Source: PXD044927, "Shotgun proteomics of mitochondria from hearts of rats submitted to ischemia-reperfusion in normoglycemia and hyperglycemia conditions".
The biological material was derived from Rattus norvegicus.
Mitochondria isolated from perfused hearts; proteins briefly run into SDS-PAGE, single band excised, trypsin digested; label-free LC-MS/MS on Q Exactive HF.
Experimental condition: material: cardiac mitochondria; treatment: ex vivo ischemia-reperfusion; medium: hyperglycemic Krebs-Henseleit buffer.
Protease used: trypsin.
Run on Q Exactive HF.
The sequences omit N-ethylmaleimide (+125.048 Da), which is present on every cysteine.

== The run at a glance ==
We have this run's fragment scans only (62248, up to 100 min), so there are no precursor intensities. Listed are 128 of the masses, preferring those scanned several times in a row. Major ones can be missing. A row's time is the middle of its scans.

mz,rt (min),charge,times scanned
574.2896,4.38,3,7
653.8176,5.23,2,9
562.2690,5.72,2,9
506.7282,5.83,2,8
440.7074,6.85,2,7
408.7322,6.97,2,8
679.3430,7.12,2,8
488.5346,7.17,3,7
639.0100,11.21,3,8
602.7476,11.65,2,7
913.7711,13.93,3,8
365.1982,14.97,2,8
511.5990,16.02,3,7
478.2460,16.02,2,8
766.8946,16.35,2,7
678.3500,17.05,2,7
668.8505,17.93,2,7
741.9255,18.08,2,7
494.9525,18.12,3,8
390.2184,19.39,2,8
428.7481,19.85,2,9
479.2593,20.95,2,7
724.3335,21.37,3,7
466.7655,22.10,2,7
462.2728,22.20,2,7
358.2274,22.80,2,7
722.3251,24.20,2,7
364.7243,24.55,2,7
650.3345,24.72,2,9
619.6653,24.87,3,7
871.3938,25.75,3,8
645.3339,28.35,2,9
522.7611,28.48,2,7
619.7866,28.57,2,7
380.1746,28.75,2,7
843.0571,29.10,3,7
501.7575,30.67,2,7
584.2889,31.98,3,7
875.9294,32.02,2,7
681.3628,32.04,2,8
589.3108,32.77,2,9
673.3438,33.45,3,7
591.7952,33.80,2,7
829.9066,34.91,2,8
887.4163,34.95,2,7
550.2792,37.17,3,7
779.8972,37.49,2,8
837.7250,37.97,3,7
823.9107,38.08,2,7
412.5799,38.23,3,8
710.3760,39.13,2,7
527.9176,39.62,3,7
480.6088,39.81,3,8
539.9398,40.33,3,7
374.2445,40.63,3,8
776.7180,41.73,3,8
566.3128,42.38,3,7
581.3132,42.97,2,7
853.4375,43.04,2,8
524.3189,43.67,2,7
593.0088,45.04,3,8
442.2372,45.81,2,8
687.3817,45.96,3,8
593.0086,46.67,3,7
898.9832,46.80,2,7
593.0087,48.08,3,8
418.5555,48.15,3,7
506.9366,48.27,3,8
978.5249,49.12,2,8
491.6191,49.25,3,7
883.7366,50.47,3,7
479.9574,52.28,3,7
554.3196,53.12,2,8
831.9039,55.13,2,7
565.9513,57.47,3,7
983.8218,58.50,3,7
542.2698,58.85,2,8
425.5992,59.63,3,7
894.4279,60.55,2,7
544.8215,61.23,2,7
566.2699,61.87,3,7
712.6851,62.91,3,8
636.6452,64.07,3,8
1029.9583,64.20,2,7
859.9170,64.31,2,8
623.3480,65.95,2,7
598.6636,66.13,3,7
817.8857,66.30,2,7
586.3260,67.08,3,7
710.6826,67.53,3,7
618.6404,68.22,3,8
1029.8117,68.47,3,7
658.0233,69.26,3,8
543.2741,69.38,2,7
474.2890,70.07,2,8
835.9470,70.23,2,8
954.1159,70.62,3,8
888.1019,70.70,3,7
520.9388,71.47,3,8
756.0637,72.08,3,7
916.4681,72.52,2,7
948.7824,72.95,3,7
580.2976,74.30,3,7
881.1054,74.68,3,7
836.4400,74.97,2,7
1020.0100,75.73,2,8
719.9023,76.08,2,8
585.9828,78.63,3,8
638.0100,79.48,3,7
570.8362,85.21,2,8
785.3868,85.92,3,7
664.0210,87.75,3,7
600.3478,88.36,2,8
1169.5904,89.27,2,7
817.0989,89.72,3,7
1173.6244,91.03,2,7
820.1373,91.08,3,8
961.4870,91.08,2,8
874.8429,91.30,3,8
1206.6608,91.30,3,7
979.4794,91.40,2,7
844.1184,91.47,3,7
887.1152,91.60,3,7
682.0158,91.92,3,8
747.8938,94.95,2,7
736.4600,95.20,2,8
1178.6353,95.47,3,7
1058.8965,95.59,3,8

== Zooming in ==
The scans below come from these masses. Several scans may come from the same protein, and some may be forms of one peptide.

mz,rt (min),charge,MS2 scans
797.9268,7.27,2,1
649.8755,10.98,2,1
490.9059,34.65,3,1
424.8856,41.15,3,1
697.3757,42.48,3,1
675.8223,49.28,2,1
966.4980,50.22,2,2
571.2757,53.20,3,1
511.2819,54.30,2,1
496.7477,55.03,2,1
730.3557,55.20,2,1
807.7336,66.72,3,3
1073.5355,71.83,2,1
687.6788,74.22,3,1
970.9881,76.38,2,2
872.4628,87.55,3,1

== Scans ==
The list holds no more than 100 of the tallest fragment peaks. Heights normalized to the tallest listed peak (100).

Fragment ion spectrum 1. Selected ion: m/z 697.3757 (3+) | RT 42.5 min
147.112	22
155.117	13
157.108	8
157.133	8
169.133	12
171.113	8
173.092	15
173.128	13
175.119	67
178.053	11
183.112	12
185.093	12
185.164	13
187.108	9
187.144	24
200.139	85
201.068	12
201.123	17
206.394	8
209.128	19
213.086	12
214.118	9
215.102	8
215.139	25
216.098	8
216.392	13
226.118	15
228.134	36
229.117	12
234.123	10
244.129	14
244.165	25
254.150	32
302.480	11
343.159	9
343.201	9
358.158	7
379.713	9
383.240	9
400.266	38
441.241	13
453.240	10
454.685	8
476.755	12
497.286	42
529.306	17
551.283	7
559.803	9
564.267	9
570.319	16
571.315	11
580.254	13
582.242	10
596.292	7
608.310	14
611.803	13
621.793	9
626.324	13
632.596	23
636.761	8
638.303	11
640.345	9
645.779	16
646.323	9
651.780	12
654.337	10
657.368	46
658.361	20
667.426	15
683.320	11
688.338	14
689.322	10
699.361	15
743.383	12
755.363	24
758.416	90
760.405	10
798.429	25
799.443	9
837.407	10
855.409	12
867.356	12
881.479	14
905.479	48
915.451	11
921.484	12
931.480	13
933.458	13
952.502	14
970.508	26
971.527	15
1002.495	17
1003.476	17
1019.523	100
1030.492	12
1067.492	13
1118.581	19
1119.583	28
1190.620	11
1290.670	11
What each peak is: y8 1019.52, y6 758.42, a2 200.14, y1 175.12, y7 905.48, y5 657.37, y3 400.27, b2 228.13, y9 13C 1119.58, b9 970.51, b7 798.43, y9 1118.58, y8-NH3 1002.50, y4 529.31, int VT 201.12, b5 570.32, int TA 173.09, b6 699.36, b9-H2O 952.50, b8-H2O 881.48, int DK 244.13, b8-H2O²⁺ 441.24, int VT-CO 173.13, b9-H2O²⁺ 476.76, int ID 229.12, int VT-H2O 183.11, y11 1290.67, y7²⁺ 453.24, y9²⁺ 559.80, y3-NH3 383.24, y6²⁺ 379.71, int VN 214.12, b3 343.16, y5-NH3 640.35, int AV 171.11, y1-H2O 157.11, y9-NH3²⁺ 551.28
Assignment: NIDKVEVTAVNFTQEPKR via the M+2 peak (very high, 99%)
Source protein: Titin (Ttn, A0A8I5ZU83)

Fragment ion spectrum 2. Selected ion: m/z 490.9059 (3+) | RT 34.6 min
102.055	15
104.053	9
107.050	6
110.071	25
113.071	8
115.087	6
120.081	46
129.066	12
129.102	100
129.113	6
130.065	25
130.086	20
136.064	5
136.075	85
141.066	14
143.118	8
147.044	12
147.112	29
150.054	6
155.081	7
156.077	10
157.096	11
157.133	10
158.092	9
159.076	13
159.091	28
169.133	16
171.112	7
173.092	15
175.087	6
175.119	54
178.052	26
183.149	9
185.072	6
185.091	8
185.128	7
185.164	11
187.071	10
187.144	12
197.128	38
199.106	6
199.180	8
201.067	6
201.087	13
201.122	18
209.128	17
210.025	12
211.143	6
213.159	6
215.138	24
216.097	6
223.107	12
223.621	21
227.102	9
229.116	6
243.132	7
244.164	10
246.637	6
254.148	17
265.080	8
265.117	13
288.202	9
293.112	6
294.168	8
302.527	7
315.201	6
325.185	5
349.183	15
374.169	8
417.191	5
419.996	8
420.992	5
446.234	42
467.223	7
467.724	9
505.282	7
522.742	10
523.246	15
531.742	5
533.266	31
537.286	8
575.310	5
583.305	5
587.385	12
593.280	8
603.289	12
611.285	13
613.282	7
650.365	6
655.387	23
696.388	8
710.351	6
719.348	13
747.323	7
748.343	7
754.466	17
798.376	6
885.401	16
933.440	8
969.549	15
What each peak is: imm(Y) 136.08, y1 175.12, a2 215.14, a1 102.06, y8-H2O²⁺ 13C 523.25, y4 603.29, y8-H2O²⁺ 522.74, y1-NH3 158.09, y2 288.20, y7²⁺ 13C 467.72, y7 933.44, y7²⁺ 467.22, b2 243.13, y9²⁺ 613.28, imm(R) 129.11, y8²⁺ 531.74
Assignment: EIYESDKCSIR via the M+3 peak (moderate, 65%); else other (very low, 35%)
Source protein: Titin (Ttn, A0A8I5ZU83), if the peptide is right

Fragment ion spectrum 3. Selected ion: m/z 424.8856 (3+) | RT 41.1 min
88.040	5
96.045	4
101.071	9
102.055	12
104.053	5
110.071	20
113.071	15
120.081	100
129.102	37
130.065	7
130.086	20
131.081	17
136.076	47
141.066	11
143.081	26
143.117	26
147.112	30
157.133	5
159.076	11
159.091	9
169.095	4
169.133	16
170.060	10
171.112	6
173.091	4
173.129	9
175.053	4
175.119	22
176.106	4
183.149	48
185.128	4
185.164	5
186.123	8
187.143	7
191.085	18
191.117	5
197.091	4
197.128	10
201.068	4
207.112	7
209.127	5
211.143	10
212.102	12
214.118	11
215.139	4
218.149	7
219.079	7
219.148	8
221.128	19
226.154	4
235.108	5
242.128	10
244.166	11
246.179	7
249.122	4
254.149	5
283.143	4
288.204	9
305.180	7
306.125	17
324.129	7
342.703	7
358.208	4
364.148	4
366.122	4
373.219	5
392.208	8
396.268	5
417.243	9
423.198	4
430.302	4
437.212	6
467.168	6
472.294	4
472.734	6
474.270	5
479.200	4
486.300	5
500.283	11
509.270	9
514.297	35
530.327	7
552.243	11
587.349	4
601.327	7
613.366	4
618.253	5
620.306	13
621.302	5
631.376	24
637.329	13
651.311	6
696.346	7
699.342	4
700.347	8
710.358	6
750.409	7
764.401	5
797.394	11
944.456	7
What each peak is: imm(F) 120.08, y1-H2O 129.10, y1 147.11, imm(H) 110.07, y1-NH3 130.09, a2 131.08, b3-H2O 212.10, b2 159.08, y6 797.39, b2-H2O 141.07, y5 696.35, y7 944.46, y2 218.15, int TCH 467.17, y7²⁺ 472.73
Assignment: GTAVFTCHIAK (very high, 99%)
Source protein: Titin (Ttn, A0A8I5ZU83)

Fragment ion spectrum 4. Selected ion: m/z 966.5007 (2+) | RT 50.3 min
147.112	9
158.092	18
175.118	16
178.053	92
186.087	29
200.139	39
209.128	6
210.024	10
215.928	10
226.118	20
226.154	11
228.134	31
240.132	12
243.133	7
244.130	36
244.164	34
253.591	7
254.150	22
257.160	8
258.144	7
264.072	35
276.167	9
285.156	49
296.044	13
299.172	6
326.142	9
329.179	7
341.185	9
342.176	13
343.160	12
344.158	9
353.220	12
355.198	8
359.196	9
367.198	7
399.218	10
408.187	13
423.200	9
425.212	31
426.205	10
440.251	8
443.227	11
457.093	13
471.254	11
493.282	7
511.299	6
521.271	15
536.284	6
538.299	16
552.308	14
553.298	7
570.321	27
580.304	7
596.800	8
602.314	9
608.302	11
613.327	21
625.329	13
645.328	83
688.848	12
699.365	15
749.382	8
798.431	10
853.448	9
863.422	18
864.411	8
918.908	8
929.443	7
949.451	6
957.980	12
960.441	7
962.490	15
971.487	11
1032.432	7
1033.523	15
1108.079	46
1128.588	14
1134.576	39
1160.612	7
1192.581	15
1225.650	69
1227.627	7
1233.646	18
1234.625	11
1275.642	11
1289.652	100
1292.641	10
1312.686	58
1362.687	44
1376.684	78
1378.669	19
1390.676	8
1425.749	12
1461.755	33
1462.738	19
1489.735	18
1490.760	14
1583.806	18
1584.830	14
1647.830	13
What each peak is: b12-H2O 1312.69, int AVN 285.16, y12 1362.69, y10 1134.58, a2 200.14, y2 244.16, y13 1461.76, b2 228.13, b5 570.32, y11 1233.65, y7 863.42, y8 962.49, y9 1033.52, b6 699.37, b5-H2O 552.31, b3 343.16, b4 471.25, y2-H2O 226.15, b7 798.43, y5 602.31, y1 147.11, y6 749.38, y3-H2O 355.20, b5-NH3 553.30
Assignment: NIDKVEVTAVNFTQEPK (high, 90%)
Source protein: Titin (Ttn, A0A8I5ZU83)

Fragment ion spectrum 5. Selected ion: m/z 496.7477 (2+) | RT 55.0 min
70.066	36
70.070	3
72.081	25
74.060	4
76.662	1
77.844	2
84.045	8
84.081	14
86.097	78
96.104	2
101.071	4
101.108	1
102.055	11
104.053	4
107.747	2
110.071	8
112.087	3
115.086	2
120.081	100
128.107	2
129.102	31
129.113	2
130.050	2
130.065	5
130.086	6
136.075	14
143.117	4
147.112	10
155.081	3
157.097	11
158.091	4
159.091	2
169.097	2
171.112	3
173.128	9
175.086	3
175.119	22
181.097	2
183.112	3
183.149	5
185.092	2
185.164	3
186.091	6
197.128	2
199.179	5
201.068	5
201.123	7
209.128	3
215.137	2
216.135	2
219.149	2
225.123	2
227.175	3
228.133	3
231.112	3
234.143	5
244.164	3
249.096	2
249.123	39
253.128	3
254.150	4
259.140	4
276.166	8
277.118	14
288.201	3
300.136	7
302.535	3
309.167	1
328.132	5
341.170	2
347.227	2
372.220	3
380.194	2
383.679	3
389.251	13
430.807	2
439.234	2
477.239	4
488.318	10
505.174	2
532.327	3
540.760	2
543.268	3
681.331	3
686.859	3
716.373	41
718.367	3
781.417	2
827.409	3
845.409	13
What each peak is: imm(F) 120.08, imm(L/I) 86.10, y5 716.37, a2 249.12, imm(V) 72.08, y1 175.12, b2 277.12, y3 389.25, y6 845.41, imm(E) 102.06, y4 488.32, imm(E-H2O) 84.05, y2 276.17, int CV-CO 300.14, int CV 328.13, y1-NH3 158.09, y2-NH3 259.14, imm(T) 74.06, y3-NH3 372.22, y6-H2O 827.41, imm(R-NH3) 112.09, int LT 215.14, b3 505.17, int LT-H2O 197.13, imm(R) 129.11
Assignment: FECVLTR (very high, 99%)
Source protein: Titin (Ttn, A0A8I5ZU83)

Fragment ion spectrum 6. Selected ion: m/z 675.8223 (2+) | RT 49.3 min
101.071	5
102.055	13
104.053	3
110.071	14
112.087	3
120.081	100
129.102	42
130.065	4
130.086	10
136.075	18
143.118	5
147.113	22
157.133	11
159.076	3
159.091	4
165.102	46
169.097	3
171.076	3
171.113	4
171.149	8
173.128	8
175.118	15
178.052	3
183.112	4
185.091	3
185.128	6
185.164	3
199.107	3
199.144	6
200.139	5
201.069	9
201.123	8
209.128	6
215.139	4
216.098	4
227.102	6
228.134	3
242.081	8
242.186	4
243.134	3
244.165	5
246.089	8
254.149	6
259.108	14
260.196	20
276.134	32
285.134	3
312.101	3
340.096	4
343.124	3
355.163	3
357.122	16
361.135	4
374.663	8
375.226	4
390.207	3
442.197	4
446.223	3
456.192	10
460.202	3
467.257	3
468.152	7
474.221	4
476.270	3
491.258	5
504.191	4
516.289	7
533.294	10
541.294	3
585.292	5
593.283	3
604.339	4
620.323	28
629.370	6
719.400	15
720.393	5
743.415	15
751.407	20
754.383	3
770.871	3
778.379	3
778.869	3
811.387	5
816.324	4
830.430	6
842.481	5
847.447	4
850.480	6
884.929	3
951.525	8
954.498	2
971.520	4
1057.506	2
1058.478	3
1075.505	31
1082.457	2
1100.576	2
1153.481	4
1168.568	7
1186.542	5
What each peak is: imm(F) 120.08, y1-H2O 129.10, b2 276.13, y9 1075.51, y6 620.32, y1 147.11, y2 260.20, y7 719.40, b2-NH3 259.11, y5 533.29, y1-NH3 130.09, int CQV 456.19, y8-NH3 830.43, imm(Q) 101.07, b3 504.19, y3 375.23, int SGTD 361.14, y8 847.45, y4 476.27, y9-NH3 1058.48, y10-H2O²⁺ 593.28, y9-H2O 1057.51
Assignment: FQCQVSGTDLK (very high, 99%)
Source protein: Titin (Ttn, A0A8I5ZU83)
Likely interfering peptide: IKNNDPELEEVNLNNIR (3+), giving y1 175.12, b2 242.19, y4 516.29, y5 629.37, y6 743.42, y7 842.48, y8 971.52

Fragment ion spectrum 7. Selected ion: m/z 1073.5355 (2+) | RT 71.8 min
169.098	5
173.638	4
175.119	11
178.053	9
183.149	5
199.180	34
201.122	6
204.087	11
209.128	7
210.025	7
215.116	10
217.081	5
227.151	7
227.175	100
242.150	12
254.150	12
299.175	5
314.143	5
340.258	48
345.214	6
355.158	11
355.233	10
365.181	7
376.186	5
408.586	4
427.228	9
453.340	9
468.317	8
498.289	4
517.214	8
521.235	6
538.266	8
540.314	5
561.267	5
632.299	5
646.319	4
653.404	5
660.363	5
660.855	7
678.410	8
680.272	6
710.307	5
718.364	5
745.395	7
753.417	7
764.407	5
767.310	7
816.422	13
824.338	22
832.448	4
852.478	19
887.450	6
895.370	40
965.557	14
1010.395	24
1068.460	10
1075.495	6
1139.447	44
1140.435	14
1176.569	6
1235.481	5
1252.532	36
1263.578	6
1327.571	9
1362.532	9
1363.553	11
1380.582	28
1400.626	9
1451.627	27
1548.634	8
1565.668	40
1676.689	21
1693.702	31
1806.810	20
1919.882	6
What each peak is: b2 227.18, b3 340.26, y9 1139.45, y7 895.37, y13 1565.67, y10 1252.53, a2 199.18, y14 1693.70, y11 1380.58, y12 1451.63, y8 1010.40, y6 824.34, y14-NH3 1676.69, y15 1806.81, int IQ 242.15, y11-NH3 1363.55, y1 175.12, int IIQ 355.23, int IQNA 427.23, b4 453.34, y3 517.21, b6-NH3 678.41, int LIIQ 468.32, y13-NH3 1548.63, y5 767.31, y4 680.27, y16 1919.88, int QNA 314.14, y10-NH3 1235.48
Assignment: ILIIQNAQLEDAGSYNCR (very high, 99%)
Source protein: Titin (Ttn, A0A8I5ZU83)

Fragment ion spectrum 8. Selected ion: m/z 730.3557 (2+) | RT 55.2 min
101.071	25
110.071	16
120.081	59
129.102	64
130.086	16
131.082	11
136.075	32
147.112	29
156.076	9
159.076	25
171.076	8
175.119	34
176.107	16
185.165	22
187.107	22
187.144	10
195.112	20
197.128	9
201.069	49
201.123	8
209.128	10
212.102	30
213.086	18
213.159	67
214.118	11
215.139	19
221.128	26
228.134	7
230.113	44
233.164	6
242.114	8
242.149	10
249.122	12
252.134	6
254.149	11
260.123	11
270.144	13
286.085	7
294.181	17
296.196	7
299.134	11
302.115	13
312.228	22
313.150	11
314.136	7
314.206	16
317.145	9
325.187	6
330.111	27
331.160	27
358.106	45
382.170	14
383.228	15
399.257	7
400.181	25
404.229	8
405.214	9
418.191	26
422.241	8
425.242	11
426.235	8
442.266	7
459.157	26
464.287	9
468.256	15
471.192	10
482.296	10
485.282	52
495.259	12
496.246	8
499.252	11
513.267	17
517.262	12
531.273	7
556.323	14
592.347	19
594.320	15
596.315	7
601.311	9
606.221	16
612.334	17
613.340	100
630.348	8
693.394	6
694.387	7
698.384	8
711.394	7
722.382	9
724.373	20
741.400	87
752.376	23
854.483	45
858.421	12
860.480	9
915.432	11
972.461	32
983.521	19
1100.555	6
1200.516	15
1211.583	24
What each peak is: y6 613.34, y7 741.40, imm(F) 120.08, y4 485.28, y8 854.48, y1 175.12, a2 221.13, imm(Q) 101.07, y10 1211.58, y7-NH3 724.37, y9 983.52, b4 606.22, y4-NH3 468.26, y5 556.32, b2 249.12, int CEI 471.19, y6-NH3 596.32
Assignment: FTCEIQGAPNVR (very high, 99%)
Source protein: Titin (Ttn, A0A8I5ZU83)

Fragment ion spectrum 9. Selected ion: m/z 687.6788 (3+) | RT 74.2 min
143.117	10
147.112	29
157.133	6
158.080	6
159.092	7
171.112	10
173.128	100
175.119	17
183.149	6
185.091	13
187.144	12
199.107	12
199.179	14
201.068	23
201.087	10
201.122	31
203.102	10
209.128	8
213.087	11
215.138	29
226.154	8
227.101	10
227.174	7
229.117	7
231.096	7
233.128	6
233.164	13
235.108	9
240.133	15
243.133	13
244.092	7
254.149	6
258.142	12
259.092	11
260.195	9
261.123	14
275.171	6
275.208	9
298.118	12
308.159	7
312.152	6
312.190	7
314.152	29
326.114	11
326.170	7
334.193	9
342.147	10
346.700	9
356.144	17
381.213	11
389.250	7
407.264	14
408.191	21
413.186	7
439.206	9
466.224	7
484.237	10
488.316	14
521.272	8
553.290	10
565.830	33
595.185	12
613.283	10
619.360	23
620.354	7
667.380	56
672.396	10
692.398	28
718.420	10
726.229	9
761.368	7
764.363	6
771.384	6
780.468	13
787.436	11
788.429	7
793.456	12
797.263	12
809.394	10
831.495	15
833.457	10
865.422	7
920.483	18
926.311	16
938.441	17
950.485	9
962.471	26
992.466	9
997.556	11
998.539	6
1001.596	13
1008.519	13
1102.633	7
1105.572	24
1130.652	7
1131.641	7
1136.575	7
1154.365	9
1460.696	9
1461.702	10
What each peak is: y5 667.38, y1 147.11, y8 1105.57, b8-H2O 938.44, y3 407.26, y6 780.47, y7 1008.52, b2-H2O 213.09, y8²⁺ 553.29, b7-H2O 809.39, y11 13C 1461.70, a2 203.10, y5²⁺ 334.19, y11 1460.70, y2 260.20, b2 231.10, b3-H2O 326.17
Assignment: ETLEKPEEPCLPYFLK (very high, 99%)
Source protein: Titin (Ttn, A0A8I5ZU83)

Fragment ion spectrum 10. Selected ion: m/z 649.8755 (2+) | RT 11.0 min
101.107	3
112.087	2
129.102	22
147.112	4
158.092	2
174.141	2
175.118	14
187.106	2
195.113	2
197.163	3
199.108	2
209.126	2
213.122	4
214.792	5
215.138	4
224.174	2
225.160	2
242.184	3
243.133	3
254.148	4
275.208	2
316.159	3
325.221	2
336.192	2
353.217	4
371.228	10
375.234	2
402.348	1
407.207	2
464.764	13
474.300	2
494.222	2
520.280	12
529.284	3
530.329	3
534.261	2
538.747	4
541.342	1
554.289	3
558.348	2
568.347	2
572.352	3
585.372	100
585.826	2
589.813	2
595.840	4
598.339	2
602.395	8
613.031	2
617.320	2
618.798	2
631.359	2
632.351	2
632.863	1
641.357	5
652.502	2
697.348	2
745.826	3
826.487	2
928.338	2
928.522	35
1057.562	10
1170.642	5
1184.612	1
What each peak is: y5-NH3 585.37, y8 928.52, y1 175.12, y8²⁺ 464.76, y9-H2O²⁺ 520.28, b3 371.23, y9 1057.56, y5 602.40, p-NH3²⁺ 641.36, y10 1170.64, b3-H2O 353.22, int LE-CO 215.14, int PNDKV 554.29, int LE 243.13, y9²⁺ 529.28, a1 101.11, b2 242.18, y4 474.30, b2-H2O 224.17, y10²⁺ 585.83, y1-NH3 158.09, y3 375.23, b6 697.35, imm(R-NH3) 112.09, b2-NH3 225.16
Assignment: KLEPNDKVVTR (very high, 99%)
Source protein: Titin (Ttn, A0A8I5ZU83)

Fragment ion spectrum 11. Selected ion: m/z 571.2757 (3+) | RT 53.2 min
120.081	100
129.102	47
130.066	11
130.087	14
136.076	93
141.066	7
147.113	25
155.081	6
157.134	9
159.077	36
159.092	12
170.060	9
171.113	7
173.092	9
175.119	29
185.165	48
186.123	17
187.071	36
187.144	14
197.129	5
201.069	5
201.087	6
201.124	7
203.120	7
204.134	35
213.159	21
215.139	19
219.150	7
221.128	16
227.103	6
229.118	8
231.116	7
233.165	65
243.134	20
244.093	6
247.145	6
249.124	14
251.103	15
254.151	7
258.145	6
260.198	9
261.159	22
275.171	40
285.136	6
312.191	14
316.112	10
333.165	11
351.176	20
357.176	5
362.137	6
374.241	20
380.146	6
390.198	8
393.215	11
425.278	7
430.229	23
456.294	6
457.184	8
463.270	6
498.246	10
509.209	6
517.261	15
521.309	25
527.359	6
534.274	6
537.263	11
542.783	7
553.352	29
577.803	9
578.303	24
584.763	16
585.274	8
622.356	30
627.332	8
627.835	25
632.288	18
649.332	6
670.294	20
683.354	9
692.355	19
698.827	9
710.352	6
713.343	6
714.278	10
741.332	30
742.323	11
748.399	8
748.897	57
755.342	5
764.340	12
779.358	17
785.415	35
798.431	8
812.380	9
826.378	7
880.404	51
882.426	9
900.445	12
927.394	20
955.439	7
What each peak is: imm(F) 120.08, imm(Y) 136.08, y1-H2O 129.10, y3 275.17, y2 204.13, y7 785.42, b7 741.33, y6 622.36, y1 147.11, y5 521.31, y5²⁺ 261.16, b9 927.39, b6 670.29, b3 351.18, y4 374.24, a2 186.12, y1-NH3 130.09, y8 900.45, b3-H2O 333.17, y7²⁺ 393.22, b4 498.25, int HFGD 457.18, int GDA 244.09, y3-NH3 258.15, int DYT 380.15, int DYT-H2O 362.14
Assignment: NVHFGDAADYTFVAGK (very high, 99%)
Source protein: Titin (Ttn, A0A8I5ZU83)

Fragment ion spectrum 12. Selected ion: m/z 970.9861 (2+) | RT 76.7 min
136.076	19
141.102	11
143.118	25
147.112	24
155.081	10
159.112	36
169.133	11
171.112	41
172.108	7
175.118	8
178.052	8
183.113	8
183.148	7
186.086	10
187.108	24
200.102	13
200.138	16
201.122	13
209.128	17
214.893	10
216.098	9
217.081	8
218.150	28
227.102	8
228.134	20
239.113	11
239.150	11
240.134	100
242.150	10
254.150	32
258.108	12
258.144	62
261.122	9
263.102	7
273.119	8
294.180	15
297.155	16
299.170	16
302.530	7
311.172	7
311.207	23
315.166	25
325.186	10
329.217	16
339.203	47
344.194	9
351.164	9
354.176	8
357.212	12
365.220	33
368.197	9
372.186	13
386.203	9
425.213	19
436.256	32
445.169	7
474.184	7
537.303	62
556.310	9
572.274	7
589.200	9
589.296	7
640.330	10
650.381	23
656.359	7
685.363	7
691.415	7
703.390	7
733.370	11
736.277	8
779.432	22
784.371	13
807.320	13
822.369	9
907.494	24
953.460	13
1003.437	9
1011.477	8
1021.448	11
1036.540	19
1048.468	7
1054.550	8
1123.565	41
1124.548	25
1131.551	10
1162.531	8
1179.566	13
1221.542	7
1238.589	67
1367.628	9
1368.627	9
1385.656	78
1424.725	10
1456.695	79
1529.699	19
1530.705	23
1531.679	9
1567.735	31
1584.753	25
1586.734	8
What each peak is: b3-H2O 240.13, y13 1456.70, y12 1385.66, y11 1238.59, y5 537.30, b3 258.14, b4-H2O 339.20, y10 1123.57, b2 171.11, int SV-CO 159.11, y3 365.22, y4 436.26, y14-NH3 1567.74, y2 218.15, y14 1584.75, int SVQ 315.17, a2 143.12, y1 147.11, y8 907.49, int SV 187.11, y6 650.38, y7 779.43, int VQ 228.13, y9 1036.54, y2-H2O 200.14, int SVQ-H2O 297.16, a4 329.22, int VQA 299.17, y2-NH3 201.12, y14-NH3²⁺ 784.37, int QA 200.10, b4 357.21, int EQ 258.11, int SVQA 386.20, b6 556.31, y12-NH3 1368.63, y12-H2O 1367.63, int SE 217.08, b11 1162.53, int FD 263.10, int SEQE 474.18, b7-H2O 685.36, int QA-CO 172.11
Assignment: GLSVQAFDSEQEITAFAK (very high, 99%)
Source protein: Titin (Ttn, A0A8I5ZU83)

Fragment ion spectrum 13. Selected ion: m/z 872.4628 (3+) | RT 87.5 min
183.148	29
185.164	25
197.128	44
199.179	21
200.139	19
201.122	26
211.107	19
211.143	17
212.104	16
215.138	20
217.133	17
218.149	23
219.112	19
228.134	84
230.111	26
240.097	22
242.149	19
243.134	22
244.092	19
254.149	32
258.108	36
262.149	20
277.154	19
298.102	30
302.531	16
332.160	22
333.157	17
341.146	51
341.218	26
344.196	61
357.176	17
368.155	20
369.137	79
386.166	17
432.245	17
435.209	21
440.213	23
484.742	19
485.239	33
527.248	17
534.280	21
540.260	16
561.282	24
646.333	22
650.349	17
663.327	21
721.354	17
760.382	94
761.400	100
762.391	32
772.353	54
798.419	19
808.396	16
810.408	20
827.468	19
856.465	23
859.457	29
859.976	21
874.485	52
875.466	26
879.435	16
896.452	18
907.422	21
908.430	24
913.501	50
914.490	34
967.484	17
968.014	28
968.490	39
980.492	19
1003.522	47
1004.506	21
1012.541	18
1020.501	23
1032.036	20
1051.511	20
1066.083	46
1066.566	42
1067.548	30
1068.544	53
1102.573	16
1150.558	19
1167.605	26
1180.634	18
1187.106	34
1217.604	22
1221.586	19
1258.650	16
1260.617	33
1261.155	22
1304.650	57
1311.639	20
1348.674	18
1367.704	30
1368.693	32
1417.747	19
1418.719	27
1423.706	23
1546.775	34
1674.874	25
What each peak is: y7 761.40, int GAV 228.13, b4-NH3 369.14, int PVF 344.20, y12 1304.65, y8 874.49, y9 1003.52, y19²⁺ 1066.08, b2 258.11, y14 1546.78, b5 485.24, b3-NH3 298.10, y17²⁺ 968.01, y2-NH3 201.12, a2 230.11, y15 1674.87, y5 561.28, y2 218.15, y8-H2O 856.47, b2-H2O 240.10, y11 1217.60, b8-H2O 810.41, b4-H2O 368.16, y2-H2O 200.14, b15-NH3²⁺ 798.42, y13 1417.75, b11-H2O 1180.63, y4 432.25, b4 386.17, int EGAV 357.18
Assignment: QEGAVPVFIKEISDVEISIEDVAK (very high, 99%)
Source protein: Titin (Ttn, A0A8I5ZU83)

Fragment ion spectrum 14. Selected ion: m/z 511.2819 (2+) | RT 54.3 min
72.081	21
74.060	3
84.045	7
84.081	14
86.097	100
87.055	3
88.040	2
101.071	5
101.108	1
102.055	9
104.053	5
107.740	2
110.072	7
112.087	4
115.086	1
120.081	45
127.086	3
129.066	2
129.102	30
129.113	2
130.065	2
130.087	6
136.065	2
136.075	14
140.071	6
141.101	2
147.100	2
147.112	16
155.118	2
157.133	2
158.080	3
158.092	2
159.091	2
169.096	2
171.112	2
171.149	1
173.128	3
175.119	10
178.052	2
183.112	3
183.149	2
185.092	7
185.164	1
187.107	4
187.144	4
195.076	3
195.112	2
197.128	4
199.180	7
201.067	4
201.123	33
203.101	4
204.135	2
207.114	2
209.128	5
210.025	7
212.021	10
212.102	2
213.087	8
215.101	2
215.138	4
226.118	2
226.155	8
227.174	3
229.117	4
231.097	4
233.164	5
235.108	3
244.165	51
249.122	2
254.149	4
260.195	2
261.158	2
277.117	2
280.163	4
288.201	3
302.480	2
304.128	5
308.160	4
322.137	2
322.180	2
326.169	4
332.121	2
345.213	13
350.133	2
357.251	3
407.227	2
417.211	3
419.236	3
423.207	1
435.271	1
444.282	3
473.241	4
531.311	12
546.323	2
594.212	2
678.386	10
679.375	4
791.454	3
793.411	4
What each peak is: imm(L/I) 86.10, y2 244.17, imm(F) 120.08, int SI 201.12, y1-H2O 129.10, y1 147.11, imm(K-NH3) 84.08, y5 531.31, y6 678.39, a1 102.06, b2-H2O 213.09, y2-H2O 226.16, imm(E-H2O) 84.05, y1-NH3 130.09, int LF-CO 233.16, int FSS-H2O 304.13, a2 203.10, b2 231.10, int TL-CO 187.14, b4-H2O 473.24, int TL 215.14, b3-H2O 326.17, int TL-H2O 197.13, int SI-H2O 183.11, imm(T) 74.06, y7 791.45, int SI-CO 173.13, int FS 235.11, y4 444.28, y3 357.25, int LF 261.16, int FSS 322.14, int FS-CO 207.11, imm(K) 101.11
Assignment: ETLFSSIPK (very high, 99%)
Source protein: Titin (Ttn, A0A8I5ZU83)

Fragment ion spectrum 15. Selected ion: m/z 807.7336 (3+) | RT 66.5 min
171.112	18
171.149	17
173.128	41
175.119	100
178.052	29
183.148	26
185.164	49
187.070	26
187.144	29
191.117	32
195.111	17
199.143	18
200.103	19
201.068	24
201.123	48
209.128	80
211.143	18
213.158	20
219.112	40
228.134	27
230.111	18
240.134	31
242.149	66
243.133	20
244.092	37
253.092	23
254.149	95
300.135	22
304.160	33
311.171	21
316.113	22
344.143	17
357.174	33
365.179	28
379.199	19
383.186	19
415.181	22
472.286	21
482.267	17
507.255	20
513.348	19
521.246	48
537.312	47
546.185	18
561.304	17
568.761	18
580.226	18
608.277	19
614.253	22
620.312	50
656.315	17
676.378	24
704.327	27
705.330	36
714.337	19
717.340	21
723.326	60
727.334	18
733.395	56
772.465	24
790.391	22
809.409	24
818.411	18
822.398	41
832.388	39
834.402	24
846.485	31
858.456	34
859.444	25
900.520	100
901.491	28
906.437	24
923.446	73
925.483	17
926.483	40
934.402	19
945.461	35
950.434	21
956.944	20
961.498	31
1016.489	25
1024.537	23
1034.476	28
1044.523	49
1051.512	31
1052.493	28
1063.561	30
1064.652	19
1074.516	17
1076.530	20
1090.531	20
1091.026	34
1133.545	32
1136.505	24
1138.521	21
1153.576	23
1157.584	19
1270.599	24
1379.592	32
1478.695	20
What each peak is: b2 242.15, y8 1044.52, y6 832.39, y7 945.46, y18²⁺ 13C 1091.03, b3 357.17, y5 704.33, b15²⁺ 859.44, b9-H2O 1016.49, b8 906.44, y18²⁺ 1090.53
Assignment: LQDYTGVEKDEVVLQCEISK (high, 90%)
Source protein: Titin (Ttn, A0A8I5ZU83)

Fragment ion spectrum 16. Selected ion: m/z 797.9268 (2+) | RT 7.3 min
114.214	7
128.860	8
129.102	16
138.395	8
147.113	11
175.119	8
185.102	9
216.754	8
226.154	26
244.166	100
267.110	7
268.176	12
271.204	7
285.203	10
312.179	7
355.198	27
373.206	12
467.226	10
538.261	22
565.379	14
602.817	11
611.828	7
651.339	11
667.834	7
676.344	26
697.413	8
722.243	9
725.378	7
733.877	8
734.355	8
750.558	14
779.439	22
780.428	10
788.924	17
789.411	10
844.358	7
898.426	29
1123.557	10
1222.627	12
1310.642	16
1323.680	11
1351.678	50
What each peak is: y2 244.17, b11 1351.68, b7 898.43, y3-H2O 355.20, b11²⁺ 676.34, y2-H2O 226.15, p-H2O²⁺ 788.92, y11 1310.64, y1-H2O 129.10, b10 1222.63, b2-NH3 268.18, y3 373.21, a11 1323.68, y1 147.11, b10-H2O²⁺ 602.82, b9 1123.56, p-NH3²⁺ 789.41, b2 285.20, y12²⁺ 733.88, y6 697.41, b11-NH3²⁺ 667.83, b10²⁺ 611.83
Assignment: KRPEEEEPKVEPK (very high, 99%)
Source protein: Titin (Ttn, A0A8I5ZU83)

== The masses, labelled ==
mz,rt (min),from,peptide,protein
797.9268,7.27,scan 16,KRPEEEEPKVEPK,Ttn
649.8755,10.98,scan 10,KLEPNDKVVTR,Ttn
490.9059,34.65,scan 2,EIYESDKCSIR via the M+3 peak (uncertain),"Ttn, if the peptide is right"
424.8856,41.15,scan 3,GTAVFTCHIAK,Ttn
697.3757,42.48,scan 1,NIDKVEVTAVNFTQEPKR via the M+2 peak,Ttn
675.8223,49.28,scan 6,FQCQVSGTDLK,Ttn
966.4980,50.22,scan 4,NIDKVEVTAVNFTQEPK,Ttn
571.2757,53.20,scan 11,NVHFGDAADYTFVAGK,Ttn
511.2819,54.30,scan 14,ETLFSSIPK,Ttn
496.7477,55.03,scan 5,FECVLTR,Ttn
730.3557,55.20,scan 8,FTCEIQGAPNVR,Ttn
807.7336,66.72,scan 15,LQDYTGVEKDEVVLQCEISK,Ttn
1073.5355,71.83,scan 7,ILIIQNAQLEDAGSYNCR,Ttn
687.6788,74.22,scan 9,ETLEKPEEPCLPYFLK,Ttn
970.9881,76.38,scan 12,GLSVQAFDSEQEITAFAK,Ttn
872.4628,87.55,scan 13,QEGAVPVFIKEISDVEISIEDVAK,Ttn

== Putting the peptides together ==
- Scans 1, 3, 4, 5, 6, 7, 8, 9, 10, 11, 12, 13, 14, 15 and 16: 15 peptides of Titin (Ttn, A0A8I5ZU83). These scans cover residues 2989-3004, 3324-3334, 3456-3479, 3566-3581, 3698-3715, 3993-4001, 4033-4050, 4311-4322, 4413-4425, 4777-4787, 4961-4967, 5480-5499, 5690-5700 and 5974-5991 of its 26931 residues. Scan 2 may belong here too.